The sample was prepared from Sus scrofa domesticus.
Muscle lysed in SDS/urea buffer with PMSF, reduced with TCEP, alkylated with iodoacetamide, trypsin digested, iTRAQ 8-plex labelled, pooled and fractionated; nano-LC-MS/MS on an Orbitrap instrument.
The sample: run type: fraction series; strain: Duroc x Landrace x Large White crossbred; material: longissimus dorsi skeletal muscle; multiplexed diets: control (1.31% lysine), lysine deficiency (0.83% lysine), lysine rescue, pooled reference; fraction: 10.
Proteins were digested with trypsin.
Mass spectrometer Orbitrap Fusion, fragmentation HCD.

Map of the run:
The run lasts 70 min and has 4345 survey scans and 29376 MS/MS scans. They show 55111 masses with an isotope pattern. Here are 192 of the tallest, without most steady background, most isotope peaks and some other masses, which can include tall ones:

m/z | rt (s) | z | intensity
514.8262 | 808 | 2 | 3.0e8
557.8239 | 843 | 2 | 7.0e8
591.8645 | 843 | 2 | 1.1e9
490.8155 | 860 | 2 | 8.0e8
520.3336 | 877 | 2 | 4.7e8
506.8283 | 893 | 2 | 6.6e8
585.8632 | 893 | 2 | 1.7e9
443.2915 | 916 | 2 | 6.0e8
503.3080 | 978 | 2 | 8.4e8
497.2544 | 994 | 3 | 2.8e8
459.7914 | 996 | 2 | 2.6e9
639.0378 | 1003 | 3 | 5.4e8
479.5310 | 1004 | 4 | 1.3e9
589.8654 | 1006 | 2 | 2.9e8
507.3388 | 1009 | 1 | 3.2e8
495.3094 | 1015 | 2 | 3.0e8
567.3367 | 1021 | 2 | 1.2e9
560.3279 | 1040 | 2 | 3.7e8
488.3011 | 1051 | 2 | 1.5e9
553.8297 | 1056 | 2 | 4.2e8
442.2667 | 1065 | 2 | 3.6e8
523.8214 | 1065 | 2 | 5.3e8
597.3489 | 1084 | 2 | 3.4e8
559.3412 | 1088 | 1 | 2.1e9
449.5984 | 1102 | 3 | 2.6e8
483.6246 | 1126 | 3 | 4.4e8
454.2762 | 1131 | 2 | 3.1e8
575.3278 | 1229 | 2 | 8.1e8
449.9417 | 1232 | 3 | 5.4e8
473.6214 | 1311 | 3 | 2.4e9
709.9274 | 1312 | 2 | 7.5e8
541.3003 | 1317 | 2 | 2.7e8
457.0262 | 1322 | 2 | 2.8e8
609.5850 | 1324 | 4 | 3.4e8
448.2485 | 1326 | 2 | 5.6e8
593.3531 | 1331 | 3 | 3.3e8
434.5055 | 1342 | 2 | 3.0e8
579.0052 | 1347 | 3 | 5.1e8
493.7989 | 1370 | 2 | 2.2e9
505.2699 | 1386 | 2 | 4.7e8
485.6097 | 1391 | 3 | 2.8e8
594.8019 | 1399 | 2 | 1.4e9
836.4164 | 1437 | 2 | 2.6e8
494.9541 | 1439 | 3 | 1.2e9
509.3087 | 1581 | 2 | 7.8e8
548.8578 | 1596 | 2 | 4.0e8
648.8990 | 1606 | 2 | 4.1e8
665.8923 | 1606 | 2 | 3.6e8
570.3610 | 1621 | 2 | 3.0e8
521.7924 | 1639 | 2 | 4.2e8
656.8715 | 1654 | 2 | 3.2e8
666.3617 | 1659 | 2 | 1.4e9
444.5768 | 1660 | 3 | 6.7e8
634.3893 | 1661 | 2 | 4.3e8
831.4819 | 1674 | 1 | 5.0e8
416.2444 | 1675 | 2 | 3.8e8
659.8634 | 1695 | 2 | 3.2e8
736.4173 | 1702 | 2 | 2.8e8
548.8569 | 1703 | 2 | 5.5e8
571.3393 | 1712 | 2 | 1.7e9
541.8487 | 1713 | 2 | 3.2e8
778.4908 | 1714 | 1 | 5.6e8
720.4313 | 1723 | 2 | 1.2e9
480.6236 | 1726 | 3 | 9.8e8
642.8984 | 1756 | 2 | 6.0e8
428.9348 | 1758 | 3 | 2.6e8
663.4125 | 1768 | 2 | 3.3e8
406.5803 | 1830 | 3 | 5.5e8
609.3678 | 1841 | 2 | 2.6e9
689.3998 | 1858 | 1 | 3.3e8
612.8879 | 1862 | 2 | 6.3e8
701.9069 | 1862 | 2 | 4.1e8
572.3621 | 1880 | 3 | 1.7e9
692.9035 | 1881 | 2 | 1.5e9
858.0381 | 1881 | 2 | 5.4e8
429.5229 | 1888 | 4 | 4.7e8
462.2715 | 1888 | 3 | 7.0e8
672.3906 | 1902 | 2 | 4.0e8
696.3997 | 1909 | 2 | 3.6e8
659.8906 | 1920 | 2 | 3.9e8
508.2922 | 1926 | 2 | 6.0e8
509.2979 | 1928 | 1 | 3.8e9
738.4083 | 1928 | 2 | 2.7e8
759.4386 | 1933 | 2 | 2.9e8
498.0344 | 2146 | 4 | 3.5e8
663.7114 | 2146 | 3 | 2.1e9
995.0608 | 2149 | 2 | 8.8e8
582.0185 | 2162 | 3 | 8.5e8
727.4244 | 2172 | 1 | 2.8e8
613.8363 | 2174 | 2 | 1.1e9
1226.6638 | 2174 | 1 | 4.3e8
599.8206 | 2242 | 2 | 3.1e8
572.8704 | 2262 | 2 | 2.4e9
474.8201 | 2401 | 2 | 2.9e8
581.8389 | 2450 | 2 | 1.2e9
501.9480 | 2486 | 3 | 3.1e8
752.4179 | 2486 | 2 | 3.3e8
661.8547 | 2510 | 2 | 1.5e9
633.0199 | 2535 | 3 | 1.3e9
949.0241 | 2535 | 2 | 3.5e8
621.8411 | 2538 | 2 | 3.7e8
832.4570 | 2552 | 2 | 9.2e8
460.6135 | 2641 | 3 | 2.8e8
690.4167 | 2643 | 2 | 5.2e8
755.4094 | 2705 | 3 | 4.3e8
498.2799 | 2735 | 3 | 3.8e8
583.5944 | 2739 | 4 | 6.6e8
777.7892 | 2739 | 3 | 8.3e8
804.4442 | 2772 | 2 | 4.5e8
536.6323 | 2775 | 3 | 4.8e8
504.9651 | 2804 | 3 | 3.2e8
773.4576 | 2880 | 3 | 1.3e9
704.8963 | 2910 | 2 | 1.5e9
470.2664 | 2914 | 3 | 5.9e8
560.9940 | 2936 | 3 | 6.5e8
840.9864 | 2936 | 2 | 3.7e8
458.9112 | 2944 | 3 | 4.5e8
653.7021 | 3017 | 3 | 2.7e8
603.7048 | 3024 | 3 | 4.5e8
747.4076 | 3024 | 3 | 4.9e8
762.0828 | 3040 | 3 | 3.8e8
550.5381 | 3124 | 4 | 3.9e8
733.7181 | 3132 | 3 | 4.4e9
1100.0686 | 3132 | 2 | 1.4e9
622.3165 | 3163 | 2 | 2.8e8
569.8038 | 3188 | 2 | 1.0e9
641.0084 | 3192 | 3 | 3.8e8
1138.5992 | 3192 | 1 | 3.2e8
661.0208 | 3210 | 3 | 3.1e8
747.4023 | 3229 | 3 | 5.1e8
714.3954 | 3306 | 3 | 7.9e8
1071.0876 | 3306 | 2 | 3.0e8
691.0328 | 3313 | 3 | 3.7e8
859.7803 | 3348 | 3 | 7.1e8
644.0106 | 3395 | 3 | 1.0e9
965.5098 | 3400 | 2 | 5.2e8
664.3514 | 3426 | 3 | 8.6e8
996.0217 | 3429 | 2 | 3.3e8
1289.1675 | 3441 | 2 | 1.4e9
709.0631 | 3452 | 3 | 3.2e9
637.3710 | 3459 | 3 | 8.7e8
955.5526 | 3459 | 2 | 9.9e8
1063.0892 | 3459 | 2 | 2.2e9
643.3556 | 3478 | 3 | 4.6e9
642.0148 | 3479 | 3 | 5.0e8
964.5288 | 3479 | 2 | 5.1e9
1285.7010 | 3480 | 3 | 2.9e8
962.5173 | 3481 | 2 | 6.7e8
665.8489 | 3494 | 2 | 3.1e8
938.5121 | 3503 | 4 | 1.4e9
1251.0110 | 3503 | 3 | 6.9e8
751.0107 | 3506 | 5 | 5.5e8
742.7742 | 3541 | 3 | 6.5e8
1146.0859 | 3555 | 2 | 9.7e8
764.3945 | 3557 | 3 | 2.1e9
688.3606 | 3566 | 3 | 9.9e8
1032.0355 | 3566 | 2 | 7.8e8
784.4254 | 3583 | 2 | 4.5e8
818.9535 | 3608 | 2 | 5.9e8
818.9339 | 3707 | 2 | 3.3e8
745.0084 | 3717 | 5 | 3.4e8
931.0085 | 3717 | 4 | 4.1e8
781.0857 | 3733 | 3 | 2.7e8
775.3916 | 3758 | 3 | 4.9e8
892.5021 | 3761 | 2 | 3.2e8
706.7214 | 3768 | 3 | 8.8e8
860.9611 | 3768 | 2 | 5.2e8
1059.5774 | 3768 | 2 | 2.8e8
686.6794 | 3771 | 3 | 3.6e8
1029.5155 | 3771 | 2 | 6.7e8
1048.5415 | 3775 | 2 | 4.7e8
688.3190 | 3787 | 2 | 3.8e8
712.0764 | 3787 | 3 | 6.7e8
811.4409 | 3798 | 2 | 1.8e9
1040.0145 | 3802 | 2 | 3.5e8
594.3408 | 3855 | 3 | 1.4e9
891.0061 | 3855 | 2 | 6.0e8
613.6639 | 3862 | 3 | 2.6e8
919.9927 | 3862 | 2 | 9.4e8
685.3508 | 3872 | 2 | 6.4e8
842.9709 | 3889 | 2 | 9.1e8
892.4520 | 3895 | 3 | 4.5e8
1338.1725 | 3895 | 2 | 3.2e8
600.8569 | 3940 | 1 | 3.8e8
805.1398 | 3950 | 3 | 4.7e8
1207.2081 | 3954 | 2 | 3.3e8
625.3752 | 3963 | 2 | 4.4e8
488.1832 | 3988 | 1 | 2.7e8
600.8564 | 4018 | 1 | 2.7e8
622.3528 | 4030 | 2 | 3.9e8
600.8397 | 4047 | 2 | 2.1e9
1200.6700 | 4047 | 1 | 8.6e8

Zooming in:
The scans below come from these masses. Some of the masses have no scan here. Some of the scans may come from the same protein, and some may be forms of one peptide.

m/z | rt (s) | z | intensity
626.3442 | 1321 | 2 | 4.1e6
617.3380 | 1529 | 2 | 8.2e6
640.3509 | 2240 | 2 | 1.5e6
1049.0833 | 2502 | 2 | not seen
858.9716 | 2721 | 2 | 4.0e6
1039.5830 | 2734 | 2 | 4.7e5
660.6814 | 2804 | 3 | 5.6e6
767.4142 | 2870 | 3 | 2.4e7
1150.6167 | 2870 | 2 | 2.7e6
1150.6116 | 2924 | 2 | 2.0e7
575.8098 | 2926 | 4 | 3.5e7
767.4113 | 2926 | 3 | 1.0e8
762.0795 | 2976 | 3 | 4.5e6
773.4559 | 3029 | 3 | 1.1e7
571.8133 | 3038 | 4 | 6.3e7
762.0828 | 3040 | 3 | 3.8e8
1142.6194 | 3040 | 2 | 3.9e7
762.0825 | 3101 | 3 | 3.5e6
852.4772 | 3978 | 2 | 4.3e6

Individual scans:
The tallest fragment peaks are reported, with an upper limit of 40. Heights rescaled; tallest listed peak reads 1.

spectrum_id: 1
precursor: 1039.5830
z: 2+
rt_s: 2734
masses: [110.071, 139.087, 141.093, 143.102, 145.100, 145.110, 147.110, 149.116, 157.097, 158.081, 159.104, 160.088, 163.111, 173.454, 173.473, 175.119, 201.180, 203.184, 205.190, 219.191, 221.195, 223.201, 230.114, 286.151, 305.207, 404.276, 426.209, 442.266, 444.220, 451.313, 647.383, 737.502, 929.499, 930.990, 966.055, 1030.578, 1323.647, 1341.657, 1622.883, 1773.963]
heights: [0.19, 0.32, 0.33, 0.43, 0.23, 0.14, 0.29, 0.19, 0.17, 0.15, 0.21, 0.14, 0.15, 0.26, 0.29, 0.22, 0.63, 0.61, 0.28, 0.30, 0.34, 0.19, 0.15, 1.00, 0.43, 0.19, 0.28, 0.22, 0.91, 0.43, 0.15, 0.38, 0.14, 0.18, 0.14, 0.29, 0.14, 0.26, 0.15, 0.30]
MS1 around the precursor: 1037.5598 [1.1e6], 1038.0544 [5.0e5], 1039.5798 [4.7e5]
Proposed sequence: (itraq8)-K(itraq8)VAEQELLDASE(-h2o)R - doubtful / (itraq8)-K(itraq8)VAEQELLDAS(-h2o)ER - doubtful
Peak identities for the first candidate:
| m/z | ion |
|---|---|
| 286.151 | y2 |
| 444.220 | y4 |
| 1030.578 | precursor-H2O^2+ |
| 426.209 | y4-H2O |
| 1341.657 | y12 |
| 175.119 | y1 |
| 647.383 | b6^2+ |
| 1323.647 | y12-H2O |

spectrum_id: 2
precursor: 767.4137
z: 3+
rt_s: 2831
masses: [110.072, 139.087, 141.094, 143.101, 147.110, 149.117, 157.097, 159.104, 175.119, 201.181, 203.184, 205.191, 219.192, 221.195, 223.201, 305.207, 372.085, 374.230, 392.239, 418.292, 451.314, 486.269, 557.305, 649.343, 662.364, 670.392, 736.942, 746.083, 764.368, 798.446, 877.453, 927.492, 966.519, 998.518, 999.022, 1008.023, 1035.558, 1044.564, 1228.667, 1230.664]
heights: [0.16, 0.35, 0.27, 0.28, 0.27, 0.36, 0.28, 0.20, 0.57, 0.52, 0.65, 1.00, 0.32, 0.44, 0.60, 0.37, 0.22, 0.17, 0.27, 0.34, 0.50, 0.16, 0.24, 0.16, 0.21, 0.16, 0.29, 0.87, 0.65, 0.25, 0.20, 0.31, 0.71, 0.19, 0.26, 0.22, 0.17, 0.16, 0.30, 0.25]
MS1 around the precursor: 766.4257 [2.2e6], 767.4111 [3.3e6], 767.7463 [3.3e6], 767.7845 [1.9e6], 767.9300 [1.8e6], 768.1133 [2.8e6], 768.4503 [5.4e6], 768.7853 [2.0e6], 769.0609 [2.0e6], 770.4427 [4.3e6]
Proposed sequence: (itraq8)-SQEDLK(itraq8)EQLAM(ox)VER - fairly confident
Peak identities:
| m/z | ion |
|---|---|
| 746.083 | precursor-CH4SO^3+ |
| 764.368 | b4 |
| 175.119 | y1 |
| 927.492 | y8-CH4SO |
| 392.239 | b1 |
| 798.446 | y7-CH4SO |
| 557.305 | y5-CH4SO |
| 877.453 | b5 |
| 486.269 | y4-CH4SO |
| 649.343 | b3 |

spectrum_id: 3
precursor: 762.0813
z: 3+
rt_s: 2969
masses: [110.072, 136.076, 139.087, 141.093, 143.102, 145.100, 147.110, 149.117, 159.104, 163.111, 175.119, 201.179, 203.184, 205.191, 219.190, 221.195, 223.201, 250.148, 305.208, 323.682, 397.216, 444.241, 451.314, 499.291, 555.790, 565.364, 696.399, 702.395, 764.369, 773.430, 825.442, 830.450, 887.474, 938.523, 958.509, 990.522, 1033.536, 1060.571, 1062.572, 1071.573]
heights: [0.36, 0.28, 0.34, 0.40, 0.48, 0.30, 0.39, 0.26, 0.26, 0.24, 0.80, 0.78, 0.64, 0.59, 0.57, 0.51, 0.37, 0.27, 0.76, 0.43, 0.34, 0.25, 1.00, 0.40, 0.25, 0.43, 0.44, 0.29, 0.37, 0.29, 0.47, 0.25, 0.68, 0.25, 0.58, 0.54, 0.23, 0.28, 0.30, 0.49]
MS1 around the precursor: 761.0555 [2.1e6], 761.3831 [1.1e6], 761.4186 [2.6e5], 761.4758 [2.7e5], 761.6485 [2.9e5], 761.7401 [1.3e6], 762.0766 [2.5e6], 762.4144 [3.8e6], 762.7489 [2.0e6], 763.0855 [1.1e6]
Proposed sequence: (itraq8)-SQEDLK(itraq8)EQLAMVER - tentative
Peak identities:
| m/z | ion |
|---|---|
| 175.119 | y1 |
| 764.369 | b4 |

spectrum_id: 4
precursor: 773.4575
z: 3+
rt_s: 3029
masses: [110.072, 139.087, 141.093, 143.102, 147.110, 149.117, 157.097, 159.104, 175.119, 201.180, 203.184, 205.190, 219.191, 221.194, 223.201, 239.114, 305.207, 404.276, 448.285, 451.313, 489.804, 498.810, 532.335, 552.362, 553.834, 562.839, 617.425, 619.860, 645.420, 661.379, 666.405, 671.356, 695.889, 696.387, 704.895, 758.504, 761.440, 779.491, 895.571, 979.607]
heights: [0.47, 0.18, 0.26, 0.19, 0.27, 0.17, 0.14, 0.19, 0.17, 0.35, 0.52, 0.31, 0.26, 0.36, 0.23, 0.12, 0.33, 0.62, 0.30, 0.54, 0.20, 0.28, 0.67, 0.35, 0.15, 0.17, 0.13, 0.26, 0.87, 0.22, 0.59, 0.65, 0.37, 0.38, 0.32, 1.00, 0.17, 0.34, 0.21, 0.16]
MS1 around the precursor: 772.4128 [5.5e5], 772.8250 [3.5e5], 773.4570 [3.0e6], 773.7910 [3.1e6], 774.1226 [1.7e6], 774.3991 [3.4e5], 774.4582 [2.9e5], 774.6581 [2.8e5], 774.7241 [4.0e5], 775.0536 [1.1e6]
Proposed sequence: (itraq8)-VQLLHTQNTSLINTK(itraq8) - confident
Peak identities:
| m/z | ion |
|---|---|
| 758.504 | b4 |
| 645.420 | b3 |
| 532.335 | b2 |
| 404.276 | b1 |
| 666.405 | y3 |
| 451.313 | y1 |
| 110.072 | immonium H |
| 552.362 | y2 |
| 779.491 | y4 |
| 704.895 | b10-H2O^2+ |
| 448.285 | b5^2+ |
| 498.810 | b6^2+ |
| 619.860 | b8^2+ |
| 661.379 | b9-H2O^2+ |
| 895.571 | b5 |
| 489.804 | b6-H2O^2+ |
| 562.839 | b7^2+ |
| 761.440 | b11-H2O^2+ |
| 979.607 | y6 |
| 553.834 | b7-H2O^2+ |
| 617.425 | a3 |
| 239.114 | int. HT |

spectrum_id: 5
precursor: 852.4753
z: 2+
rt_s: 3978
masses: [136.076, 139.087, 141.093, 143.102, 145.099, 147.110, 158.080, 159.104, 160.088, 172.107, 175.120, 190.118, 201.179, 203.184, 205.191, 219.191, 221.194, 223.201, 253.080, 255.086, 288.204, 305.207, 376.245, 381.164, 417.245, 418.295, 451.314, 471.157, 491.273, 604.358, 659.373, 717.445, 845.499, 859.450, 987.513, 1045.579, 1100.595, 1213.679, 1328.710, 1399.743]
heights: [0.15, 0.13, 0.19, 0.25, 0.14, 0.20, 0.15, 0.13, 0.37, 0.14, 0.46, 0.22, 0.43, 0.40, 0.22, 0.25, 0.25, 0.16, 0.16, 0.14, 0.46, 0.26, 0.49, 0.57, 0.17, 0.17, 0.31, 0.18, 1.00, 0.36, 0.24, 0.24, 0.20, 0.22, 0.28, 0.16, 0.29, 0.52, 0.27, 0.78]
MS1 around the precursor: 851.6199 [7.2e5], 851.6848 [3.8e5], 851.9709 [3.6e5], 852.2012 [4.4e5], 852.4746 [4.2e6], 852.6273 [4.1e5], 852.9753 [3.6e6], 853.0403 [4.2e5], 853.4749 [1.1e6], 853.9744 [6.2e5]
Proposed sequence: (itraq8)-AN(deam)LLQAEIEELR - confident
Peak identities:
| m/z | ion |
|---|---|
| 491.273 | b2 |
| 1399.743 | b10-NH3 |
| 1213.679 | y10 |
| 376.245 | b1 |
| 288.204 | y2 |
| 175.120 | y1 |
| 604.358 | b3 |
| 1100.595 | y9 |
| 987.513 | y8 |
| 1328.710 | y11 |
| 717.445 | b4 |
| 659.373 | y5 |
| 859.450 | y7 |
| 845.499 | b5 |
| 417.245 | y3 |
| 1045.579 | b7 |

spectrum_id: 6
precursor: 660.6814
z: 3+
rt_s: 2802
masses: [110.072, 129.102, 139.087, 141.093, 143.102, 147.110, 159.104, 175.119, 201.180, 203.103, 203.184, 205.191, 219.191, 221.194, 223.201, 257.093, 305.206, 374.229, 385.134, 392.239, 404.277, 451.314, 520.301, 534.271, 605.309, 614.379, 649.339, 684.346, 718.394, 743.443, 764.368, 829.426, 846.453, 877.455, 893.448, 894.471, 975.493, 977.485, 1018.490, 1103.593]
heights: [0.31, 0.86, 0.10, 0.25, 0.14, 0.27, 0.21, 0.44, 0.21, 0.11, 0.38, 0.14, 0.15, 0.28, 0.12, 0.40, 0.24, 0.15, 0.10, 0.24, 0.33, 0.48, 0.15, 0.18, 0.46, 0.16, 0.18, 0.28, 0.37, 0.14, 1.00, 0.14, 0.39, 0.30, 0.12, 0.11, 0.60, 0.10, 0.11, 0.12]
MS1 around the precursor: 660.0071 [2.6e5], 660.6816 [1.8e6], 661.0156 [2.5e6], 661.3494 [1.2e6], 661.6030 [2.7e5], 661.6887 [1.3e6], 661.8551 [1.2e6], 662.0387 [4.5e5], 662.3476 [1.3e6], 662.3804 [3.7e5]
Proposed sequence: SQEDLK(itraq8)EQLAMVER - fairly confident
Peak identities:
| m/z | ion |
|---|---|
| 975.493 | y8 |
| 605.309 | y5 |
| 175.119 | y1 |
| 846.453 | y7 |
| 718.394 | y6 |
| 534.271 | y4 |
| 829.426 | y7-NH3 |
| 894.471 | b13-H2O^2+ |

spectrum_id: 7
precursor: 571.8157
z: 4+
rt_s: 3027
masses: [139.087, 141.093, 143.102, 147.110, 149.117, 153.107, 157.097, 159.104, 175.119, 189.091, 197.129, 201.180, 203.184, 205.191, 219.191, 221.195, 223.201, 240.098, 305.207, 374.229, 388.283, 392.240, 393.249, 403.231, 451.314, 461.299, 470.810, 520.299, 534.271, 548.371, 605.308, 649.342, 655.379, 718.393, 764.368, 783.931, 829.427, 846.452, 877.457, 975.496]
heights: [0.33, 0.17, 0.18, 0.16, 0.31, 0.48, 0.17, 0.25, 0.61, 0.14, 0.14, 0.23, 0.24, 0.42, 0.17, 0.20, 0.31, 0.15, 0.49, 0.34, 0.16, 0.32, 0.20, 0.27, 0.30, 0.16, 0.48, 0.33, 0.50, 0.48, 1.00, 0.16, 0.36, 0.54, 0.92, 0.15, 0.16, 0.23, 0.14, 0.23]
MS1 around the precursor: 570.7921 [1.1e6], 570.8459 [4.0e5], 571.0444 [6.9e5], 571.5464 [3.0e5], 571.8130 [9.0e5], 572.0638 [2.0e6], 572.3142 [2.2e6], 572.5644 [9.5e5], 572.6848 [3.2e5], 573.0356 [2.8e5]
Compared with scan 6, the neutral mass is about 304.21 Da heavier. The peaks in common include scan 6's y1, y4, y5, y6, y7 and y8.
Proposed sequence: (itraq8)-SQEDLK(itraq8)EQLAMVER - confident
Peak identities:
| m/z | ion |
|---|---|
| 605.308 | y5 |
| 764.368 | b4 |
| 175.119 | y1 |
| 718.393 | y6 |
| 534.271 | y4 |
| 655.379 | b6^2+ |
| 520.299 | b2 |
| 392.240 | b1 |
| 403.231 | y3 |
| 975.496 | y8 |
| 846.452 | y7 |
| 829.427 | y7-NH3 |
| 649.342 | b3 |
| 783.931 | b8^2+ |
| 877.457 | b5 |

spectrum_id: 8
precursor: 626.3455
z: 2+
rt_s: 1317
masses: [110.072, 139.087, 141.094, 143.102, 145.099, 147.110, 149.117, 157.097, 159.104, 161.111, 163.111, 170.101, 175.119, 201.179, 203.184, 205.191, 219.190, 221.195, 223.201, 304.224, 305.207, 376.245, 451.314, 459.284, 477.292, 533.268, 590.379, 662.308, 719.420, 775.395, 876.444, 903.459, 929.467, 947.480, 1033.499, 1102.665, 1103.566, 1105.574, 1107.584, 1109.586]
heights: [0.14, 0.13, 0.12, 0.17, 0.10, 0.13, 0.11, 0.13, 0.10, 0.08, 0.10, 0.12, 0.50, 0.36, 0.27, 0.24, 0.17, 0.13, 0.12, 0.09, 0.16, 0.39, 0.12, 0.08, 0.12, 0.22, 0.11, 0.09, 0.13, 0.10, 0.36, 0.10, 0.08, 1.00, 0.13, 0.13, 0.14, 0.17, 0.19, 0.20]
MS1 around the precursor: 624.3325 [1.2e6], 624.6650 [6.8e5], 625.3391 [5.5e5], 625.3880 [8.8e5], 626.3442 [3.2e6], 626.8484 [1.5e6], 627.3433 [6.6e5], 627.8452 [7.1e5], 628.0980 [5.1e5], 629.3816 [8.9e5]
Proposed sequence: (itraq8)-ATLEQTER - confident
Peak identities:
| m/z | ion |
|---|---|
| 175.119 | y1 |
| 376.245 | b1 |
| 876.444 | y7 |
| 533.268 | y4 |
| 719.420 | b4 |
| 477.292 | b2 |
| 590.379 | b3 |
| 775.395 | y6 |
| 662.308 | y5 |
| 459.284 | b2-H2O |

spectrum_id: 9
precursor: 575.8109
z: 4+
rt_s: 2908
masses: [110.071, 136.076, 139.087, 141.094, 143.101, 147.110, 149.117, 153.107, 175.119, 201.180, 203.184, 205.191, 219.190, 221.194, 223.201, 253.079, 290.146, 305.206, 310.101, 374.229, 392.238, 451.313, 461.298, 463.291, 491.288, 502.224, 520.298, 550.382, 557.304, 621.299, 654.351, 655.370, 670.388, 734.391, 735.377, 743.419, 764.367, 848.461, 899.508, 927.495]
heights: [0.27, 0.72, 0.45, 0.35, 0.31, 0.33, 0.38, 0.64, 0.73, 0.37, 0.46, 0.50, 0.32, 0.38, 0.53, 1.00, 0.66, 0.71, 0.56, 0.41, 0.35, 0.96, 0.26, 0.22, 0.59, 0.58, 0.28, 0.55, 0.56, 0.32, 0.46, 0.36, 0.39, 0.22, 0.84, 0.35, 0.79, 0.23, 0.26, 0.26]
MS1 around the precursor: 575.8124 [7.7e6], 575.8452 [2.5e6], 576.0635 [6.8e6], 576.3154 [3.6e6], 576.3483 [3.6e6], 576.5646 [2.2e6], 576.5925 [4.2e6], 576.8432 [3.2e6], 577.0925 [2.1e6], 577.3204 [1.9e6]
Same neutral mass as scan 2, at another charge. Recurring here: that scan's b1, b4 and y1.
Proposed sequence: (itraq8)-SQEDLK(itraq8)EQLAM(ox)VER - confident
Peak identities:
| m/z | ion |
|---|---|
| 764.367 | b4 |
| 175.119 | y1 |
| 557.304 | y5-CH4SO |
| 655.370 | b6^2+ |
| 392.238 | b1 |
| 621.299 | y5 |
| 520.298 | b2 |
| 734.391 | y6 |

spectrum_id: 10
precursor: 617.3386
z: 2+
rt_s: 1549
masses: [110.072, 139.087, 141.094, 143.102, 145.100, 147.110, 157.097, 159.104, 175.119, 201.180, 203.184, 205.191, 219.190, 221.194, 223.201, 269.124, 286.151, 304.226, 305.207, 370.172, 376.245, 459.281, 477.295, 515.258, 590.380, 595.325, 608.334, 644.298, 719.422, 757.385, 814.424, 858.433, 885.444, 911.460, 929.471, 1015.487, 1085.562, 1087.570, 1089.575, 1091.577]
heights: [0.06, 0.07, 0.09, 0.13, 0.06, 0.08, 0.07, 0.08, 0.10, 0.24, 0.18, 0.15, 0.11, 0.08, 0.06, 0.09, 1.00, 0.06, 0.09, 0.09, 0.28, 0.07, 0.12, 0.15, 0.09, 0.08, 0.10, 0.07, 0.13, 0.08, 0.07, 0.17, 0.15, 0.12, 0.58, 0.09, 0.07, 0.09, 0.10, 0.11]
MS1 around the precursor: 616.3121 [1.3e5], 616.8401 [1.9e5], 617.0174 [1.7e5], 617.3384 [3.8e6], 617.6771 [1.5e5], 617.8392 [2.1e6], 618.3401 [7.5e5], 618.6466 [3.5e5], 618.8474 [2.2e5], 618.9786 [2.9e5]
Relative to scan 8, the neutral mass is about 18.01 Da lighter. The peaks in common include that scan's b1, b2, b3, b4 and y1. Moved by the same mass: scan 8's y4 to 515.258, y5 to 644.298, y6 to 757.385, y7 to 858.433.
Proposed sequence: (itraq8)-ATLEQTE(-h2o)R - fairly confident
Peak identities:
| m/z | ion |
|---|---|
| 286.151 | y2 |
| 376.245 | b1 |
| 858.433 | y7 |
| 515.258 | y4 |
| 719.422 | b4 |
| 477.295 | b2 |
| 608.334 | precursor-H2O^2+ |
| 175.119 | y1 |
| 269.124 | y2-NH3 |
| 590.380 | b3 |
| 370.172 | y3-NH3 |
| 757.385 | y6 |
| 459.281 | b2-H2O |
| 644.298 | y5 |

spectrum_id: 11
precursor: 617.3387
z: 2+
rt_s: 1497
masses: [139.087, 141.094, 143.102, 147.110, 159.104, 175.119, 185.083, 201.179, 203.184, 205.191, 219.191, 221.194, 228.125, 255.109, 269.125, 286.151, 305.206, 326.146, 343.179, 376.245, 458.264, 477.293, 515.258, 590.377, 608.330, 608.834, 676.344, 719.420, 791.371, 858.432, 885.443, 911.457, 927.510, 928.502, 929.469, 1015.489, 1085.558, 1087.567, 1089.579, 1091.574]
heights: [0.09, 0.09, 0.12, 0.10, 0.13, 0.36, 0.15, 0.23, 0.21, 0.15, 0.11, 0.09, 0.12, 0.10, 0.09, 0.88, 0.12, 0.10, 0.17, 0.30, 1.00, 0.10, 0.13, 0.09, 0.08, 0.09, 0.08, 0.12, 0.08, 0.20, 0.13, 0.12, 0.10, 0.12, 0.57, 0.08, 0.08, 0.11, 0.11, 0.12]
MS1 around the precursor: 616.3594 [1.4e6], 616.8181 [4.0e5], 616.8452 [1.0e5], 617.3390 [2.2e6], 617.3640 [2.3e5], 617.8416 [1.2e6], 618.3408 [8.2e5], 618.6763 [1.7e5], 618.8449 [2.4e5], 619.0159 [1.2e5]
The same precursor as scan 10. The peaks in common include scan 10's b1, b2, b3, b4, y1, y2, y4 and y7.
Proposed sequence: (itraq8)-ATLEQTE(-h2o)R - fairly confident
Peak identities:
| m/z | ion |
|---|---|
| 286.151 | y2 |
| 175.119 | y1 |
| 376.245 | b1 |
| 858.432 | y7 |
| 515.258 | y4 |
| 719.420 | b4 |
| 477.293 | b2 |
| 590.377 | b3 |
| 608.834 | precursor-NH3^2+ |
| 269.125 | y2-NH3 |
| 608.330 | precursor-H2O^2+ |

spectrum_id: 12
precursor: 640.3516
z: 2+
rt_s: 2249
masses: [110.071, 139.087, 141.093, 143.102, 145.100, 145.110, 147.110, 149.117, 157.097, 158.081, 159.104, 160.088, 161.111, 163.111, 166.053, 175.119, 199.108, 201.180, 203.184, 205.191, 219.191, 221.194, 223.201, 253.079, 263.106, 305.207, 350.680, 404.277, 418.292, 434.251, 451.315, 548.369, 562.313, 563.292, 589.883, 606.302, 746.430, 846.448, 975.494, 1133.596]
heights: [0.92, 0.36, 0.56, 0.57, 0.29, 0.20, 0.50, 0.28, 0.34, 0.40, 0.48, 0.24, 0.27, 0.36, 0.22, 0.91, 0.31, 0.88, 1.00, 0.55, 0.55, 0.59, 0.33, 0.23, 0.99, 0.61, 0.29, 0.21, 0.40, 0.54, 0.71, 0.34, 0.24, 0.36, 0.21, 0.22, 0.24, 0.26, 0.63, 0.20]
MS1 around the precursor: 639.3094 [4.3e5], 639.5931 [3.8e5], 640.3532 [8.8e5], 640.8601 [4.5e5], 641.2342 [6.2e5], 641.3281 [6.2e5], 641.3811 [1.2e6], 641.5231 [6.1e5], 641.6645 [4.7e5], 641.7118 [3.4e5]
Proposed sequence: (itraq8)-EQLAMVER - fairly confident
Peak identities:
| m/z | ion |
|---|---|
| 175.119 | y1 |
| 434.251 | b1 |
| 846.448 | y7 |
| 746.430 | b4 |
| 562.313 | b2 |

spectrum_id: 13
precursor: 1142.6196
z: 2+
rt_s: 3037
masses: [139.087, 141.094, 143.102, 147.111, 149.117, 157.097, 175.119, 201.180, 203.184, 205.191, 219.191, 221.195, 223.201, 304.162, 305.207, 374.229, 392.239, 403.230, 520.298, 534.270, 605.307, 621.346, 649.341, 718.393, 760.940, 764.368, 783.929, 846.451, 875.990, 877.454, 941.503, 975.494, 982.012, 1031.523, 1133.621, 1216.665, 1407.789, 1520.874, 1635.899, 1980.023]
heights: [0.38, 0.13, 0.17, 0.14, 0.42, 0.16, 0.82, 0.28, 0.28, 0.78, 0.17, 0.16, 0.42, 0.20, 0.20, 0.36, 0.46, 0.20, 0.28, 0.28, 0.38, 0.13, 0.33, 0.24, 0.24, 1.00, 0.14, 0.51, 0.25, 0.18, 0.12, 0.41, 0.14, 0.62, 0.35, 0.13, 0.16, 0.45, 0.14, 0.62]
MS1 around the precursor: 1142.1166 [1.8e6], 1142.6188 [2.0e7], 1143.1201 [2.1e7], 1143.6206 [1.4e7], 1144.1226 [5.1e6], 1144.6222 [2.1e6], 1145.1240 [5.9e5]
The same neutral mass as scan 7, at another charge and at about the same time. Shared peaks include that scan's b8^2+, y1, y3, y4, y5, y6, y7 and y8.
Proposed sequence: (itraq8)-SQEDLK(itraq8)EQLAMVER - confident
Peak identities:
| m/z | ion |
|---|---|
| 764.368 | b4 |
| 175.119 | y1 |
| 846.451 | y7 |
| 392.239 | b1 |
| 1520.874 | y10 |
| 975.494 | y8 |
| 605.307 | y5 |
| 1133.621 | precursor-H2O^2+ |
| 649.341 | b3 |
| 520.298 | b2 |
| 534.270 | y4 |
| 875.990 | b10^2+ |
| 760.940 | y10^2+ |
| 718.393 | y6 |
| 304.162 | y2 |
| 403.230 | y3 |
| 877.454 | b5 |
| 1407.789 | y9 |
| 1635.899 | y11 |
| 783.929 | b8^2+ |
| 621.346 | a3 |
| 941.503 | b11^2+ |

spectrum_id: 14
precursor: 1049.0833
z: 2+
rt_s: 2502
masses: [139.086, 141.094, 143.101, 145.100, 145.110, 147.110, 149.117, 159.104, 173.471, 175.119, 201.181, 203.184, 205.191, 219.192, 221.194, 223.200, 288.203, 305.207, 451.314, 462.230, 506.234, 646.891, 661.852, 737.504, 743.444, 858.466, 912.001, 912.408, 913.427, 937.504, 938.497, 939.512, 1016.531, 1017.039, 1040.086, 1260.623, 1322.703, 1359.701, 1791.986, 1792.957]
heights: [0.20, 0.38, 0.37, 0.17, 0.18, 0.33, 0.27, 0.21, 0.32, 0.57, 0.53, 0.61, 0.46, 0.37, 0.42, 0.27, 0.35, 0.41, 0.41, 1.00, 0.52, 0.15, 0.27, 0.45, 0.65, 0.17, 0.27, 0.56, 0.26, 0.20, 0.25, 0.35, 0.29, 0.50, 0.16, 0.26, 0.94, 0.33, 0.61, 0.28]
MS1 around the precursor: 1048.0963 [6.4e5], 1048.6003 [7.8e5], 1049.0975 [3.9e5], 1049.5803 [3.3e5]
Proposed sequence: (itraq8)-K(itraq8)VAEQELLDASER selected as M+1 - doubtful / (itraq8)-K(itraq8)VAEQ(deam)ELLDASER - doubtful
Peak identities for the first candidate:
| m/z | ion |
|---|---|
| 462.230 | y4 |
| 175.119 | y1 |
| 737.504 | b1 |
| 1359.701 | y12 |
| 1260.623 | y11 |
| 1040.086 | precursor-NH3^2+ |

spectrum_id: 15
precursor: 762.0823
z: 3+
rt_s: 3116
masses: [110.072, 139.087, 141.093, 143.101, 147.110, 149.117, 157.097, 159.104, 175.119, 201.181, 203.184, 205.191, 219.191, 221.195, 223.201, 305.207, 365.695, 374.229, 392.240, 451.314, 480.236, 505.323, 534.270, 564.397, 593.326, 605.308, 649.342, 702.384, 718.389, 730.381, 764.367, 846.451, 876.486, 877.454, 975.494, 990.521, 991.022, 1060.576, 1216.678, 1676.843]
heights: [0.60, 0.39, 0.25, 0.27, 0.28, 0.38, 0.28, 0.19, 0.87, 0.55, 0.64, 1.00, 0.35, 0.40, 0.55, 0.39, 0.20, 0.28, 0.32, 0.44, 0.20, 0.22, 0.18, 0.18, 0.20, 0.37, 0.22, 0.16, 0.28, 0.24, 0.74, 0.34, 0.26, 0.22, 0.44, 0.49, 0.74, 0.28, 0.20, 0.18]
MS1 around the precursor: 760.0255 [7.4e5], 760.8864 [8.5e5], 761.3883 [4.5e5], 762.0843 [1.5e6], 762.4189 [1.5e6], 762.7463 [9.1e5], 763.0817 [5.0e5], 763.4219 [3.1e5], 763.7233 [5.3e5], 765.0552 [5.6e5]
The same neutral mass as scan 13, at another charge. Shared peaks include that scan's b4, b5, y1, y4, y5, y6, y7 and y8.
Proposed sequence: (itraq8)-SQEDLK(itraq8)EQLAMVER - confident
Peak identities:
| m/z | ion |
|---|---|
| 175.119 | y1 |
| 764.367 | b4 |
| 975.494 | y8 |
| 605.308 | y5 |
| 846.451 | y7 |
| 392.240 | b1 |
| 718.389 | y6 |
| 649.342 | b3 |
| 877.454 | b5 |
| 534.270 | y4 |

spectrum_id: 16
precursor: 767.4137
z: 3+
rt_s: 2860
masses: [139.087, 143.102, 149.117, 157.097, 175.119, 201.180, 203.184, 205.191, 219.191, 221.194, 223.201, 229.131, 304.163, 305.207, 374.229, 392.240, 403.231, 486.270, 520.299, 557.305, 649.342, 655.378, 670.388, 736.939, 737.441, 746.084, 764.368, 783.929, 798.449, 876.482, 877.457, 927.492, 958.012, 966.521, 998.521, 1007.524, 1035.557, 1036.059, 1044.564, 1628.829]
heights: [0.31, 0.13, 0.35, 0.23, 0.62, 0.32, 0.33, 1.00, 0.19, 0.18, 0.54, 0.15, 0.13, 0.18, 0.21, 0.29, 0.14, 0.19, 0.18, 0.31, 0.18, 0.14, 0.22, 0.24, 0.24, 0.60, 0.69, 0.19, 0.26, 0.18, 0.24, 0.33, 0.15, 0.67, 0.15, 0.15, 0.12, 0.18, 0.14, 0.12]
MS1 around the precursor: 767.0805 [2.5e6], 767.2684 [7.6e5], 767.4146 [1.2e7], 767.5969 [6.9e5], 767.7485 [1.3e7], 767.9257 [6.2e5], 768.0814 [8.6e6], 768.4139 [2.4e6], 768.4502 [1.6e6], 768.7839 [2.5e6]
The same precursor as scan 2 and at about the same time. Recurring here: scan 2's b1, b3, b4, b5 and y1.
Proposed sequence: (itraq8)-SQEDLK(itraq8)EQLAM(ox)VER - confident
Peak identities:
| m/z | ion |
|---|---|
| 764.368 | b4 |
| 175.119 | y1 |
| 746.084 | precursor-CH4SO^3+ |
| 557.305 | y5-CH4SO |
| 392.240 | b1 |
| 877.457 | b5 |
| 670.388 | y6-CH4SO |
| 783.929 | b8^2+ |
| 520.299 | b2 |
| 649.342 | b3 |
| 403.231 | y3 |
| 655.378 | b6^2+ |
| 304.163 | y2 |

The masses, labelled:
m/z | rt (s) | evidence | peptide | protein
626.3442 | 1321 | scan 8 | (itraq8)-ATLEQTER | MYH1 (or a close relative)
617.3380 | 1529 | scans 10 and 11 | (itraq8)-ATLEQTE(-h2o)R | MYH1 (or a close relative)
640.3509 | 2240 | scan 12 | (itraq8)-EQLAMVER | MYH1 (or a close relative)
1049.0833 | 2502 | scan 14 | (itraq8)-K(itraq8)VAEQELLDASER selected as M+1 (only a guess) | MYH1 (or a close relative), if the peptide is right
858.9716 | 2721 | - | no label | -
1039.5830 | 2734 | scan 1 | (itraq8)-K(itraq8)VAEQELLDASE(-h2o)R (only a guess) | MYH1 (or a close relative), if the peptide is right
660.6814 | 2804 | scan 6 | SQEDLK(itraq8)EQLAMVER | MYH1
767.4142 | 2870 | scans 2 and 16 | (itraq8)-SQEDLK(itraq8)EQLAM(ox)VER | MYH1
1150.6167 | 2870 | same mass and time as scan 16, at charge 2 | (itraq8)-SQEDLK(itraq8)EQLAM(ox)VER | MYH1
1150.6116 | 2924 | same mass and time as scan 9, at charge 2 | (itraq8)-SQEDLK(itraq8)EQLAM(ox)VER | MYH1
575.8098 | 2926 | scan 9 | (itraq8)-SQEDLK(itraq8)EQLAM(ox)VER | MYH1
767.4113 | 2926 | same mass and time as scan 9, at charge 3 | (itraq8)-SQEDLK(itraq8)EQLAM(ox)VER | MYH1
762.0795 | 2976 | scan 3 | (itraq8)-SQEDLK(itraq8)EQLAMVER (uncertain) | MYH1, if the peptide is right
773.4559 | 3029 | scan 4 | (itraq8)-VQLLHTQNTSLINTK(itraq8) | MYH1 (or a close relative)
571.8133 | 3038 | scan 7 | (itraq8)-SQEDLK(itraq8)EQLAMVER | MYH1
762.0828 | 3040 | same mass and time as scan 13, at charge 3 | (itraq8)-SQEDLK(itraq8)EQLAMVER | MYH1
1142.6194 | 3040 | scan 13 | (itraq8)-SQEDLK(itraq8)EQLAMVER | MYH1
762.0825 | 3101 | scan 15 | (itraq8)-SQEDLK(itraq8)EQLAMVER | MYH1
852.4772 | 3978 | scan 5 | (itraq8)-AN(deam)LLQAEIEELR | MYH1 (or a close relative)

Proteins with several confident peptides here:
- Scans 2, 4, 5, 6, 7, 8, 9, 10, 11, 12, 13, 15 and 16: 5 peptides of Myosin-1 (MYH1, Q9TV61). These scans cover residues 1667-1680, 1682-1701 and 1717-1731 of its 1939 residues. 4 of the peptides could also come from a close relative. Scans 1, 3 and 14 may belong here too.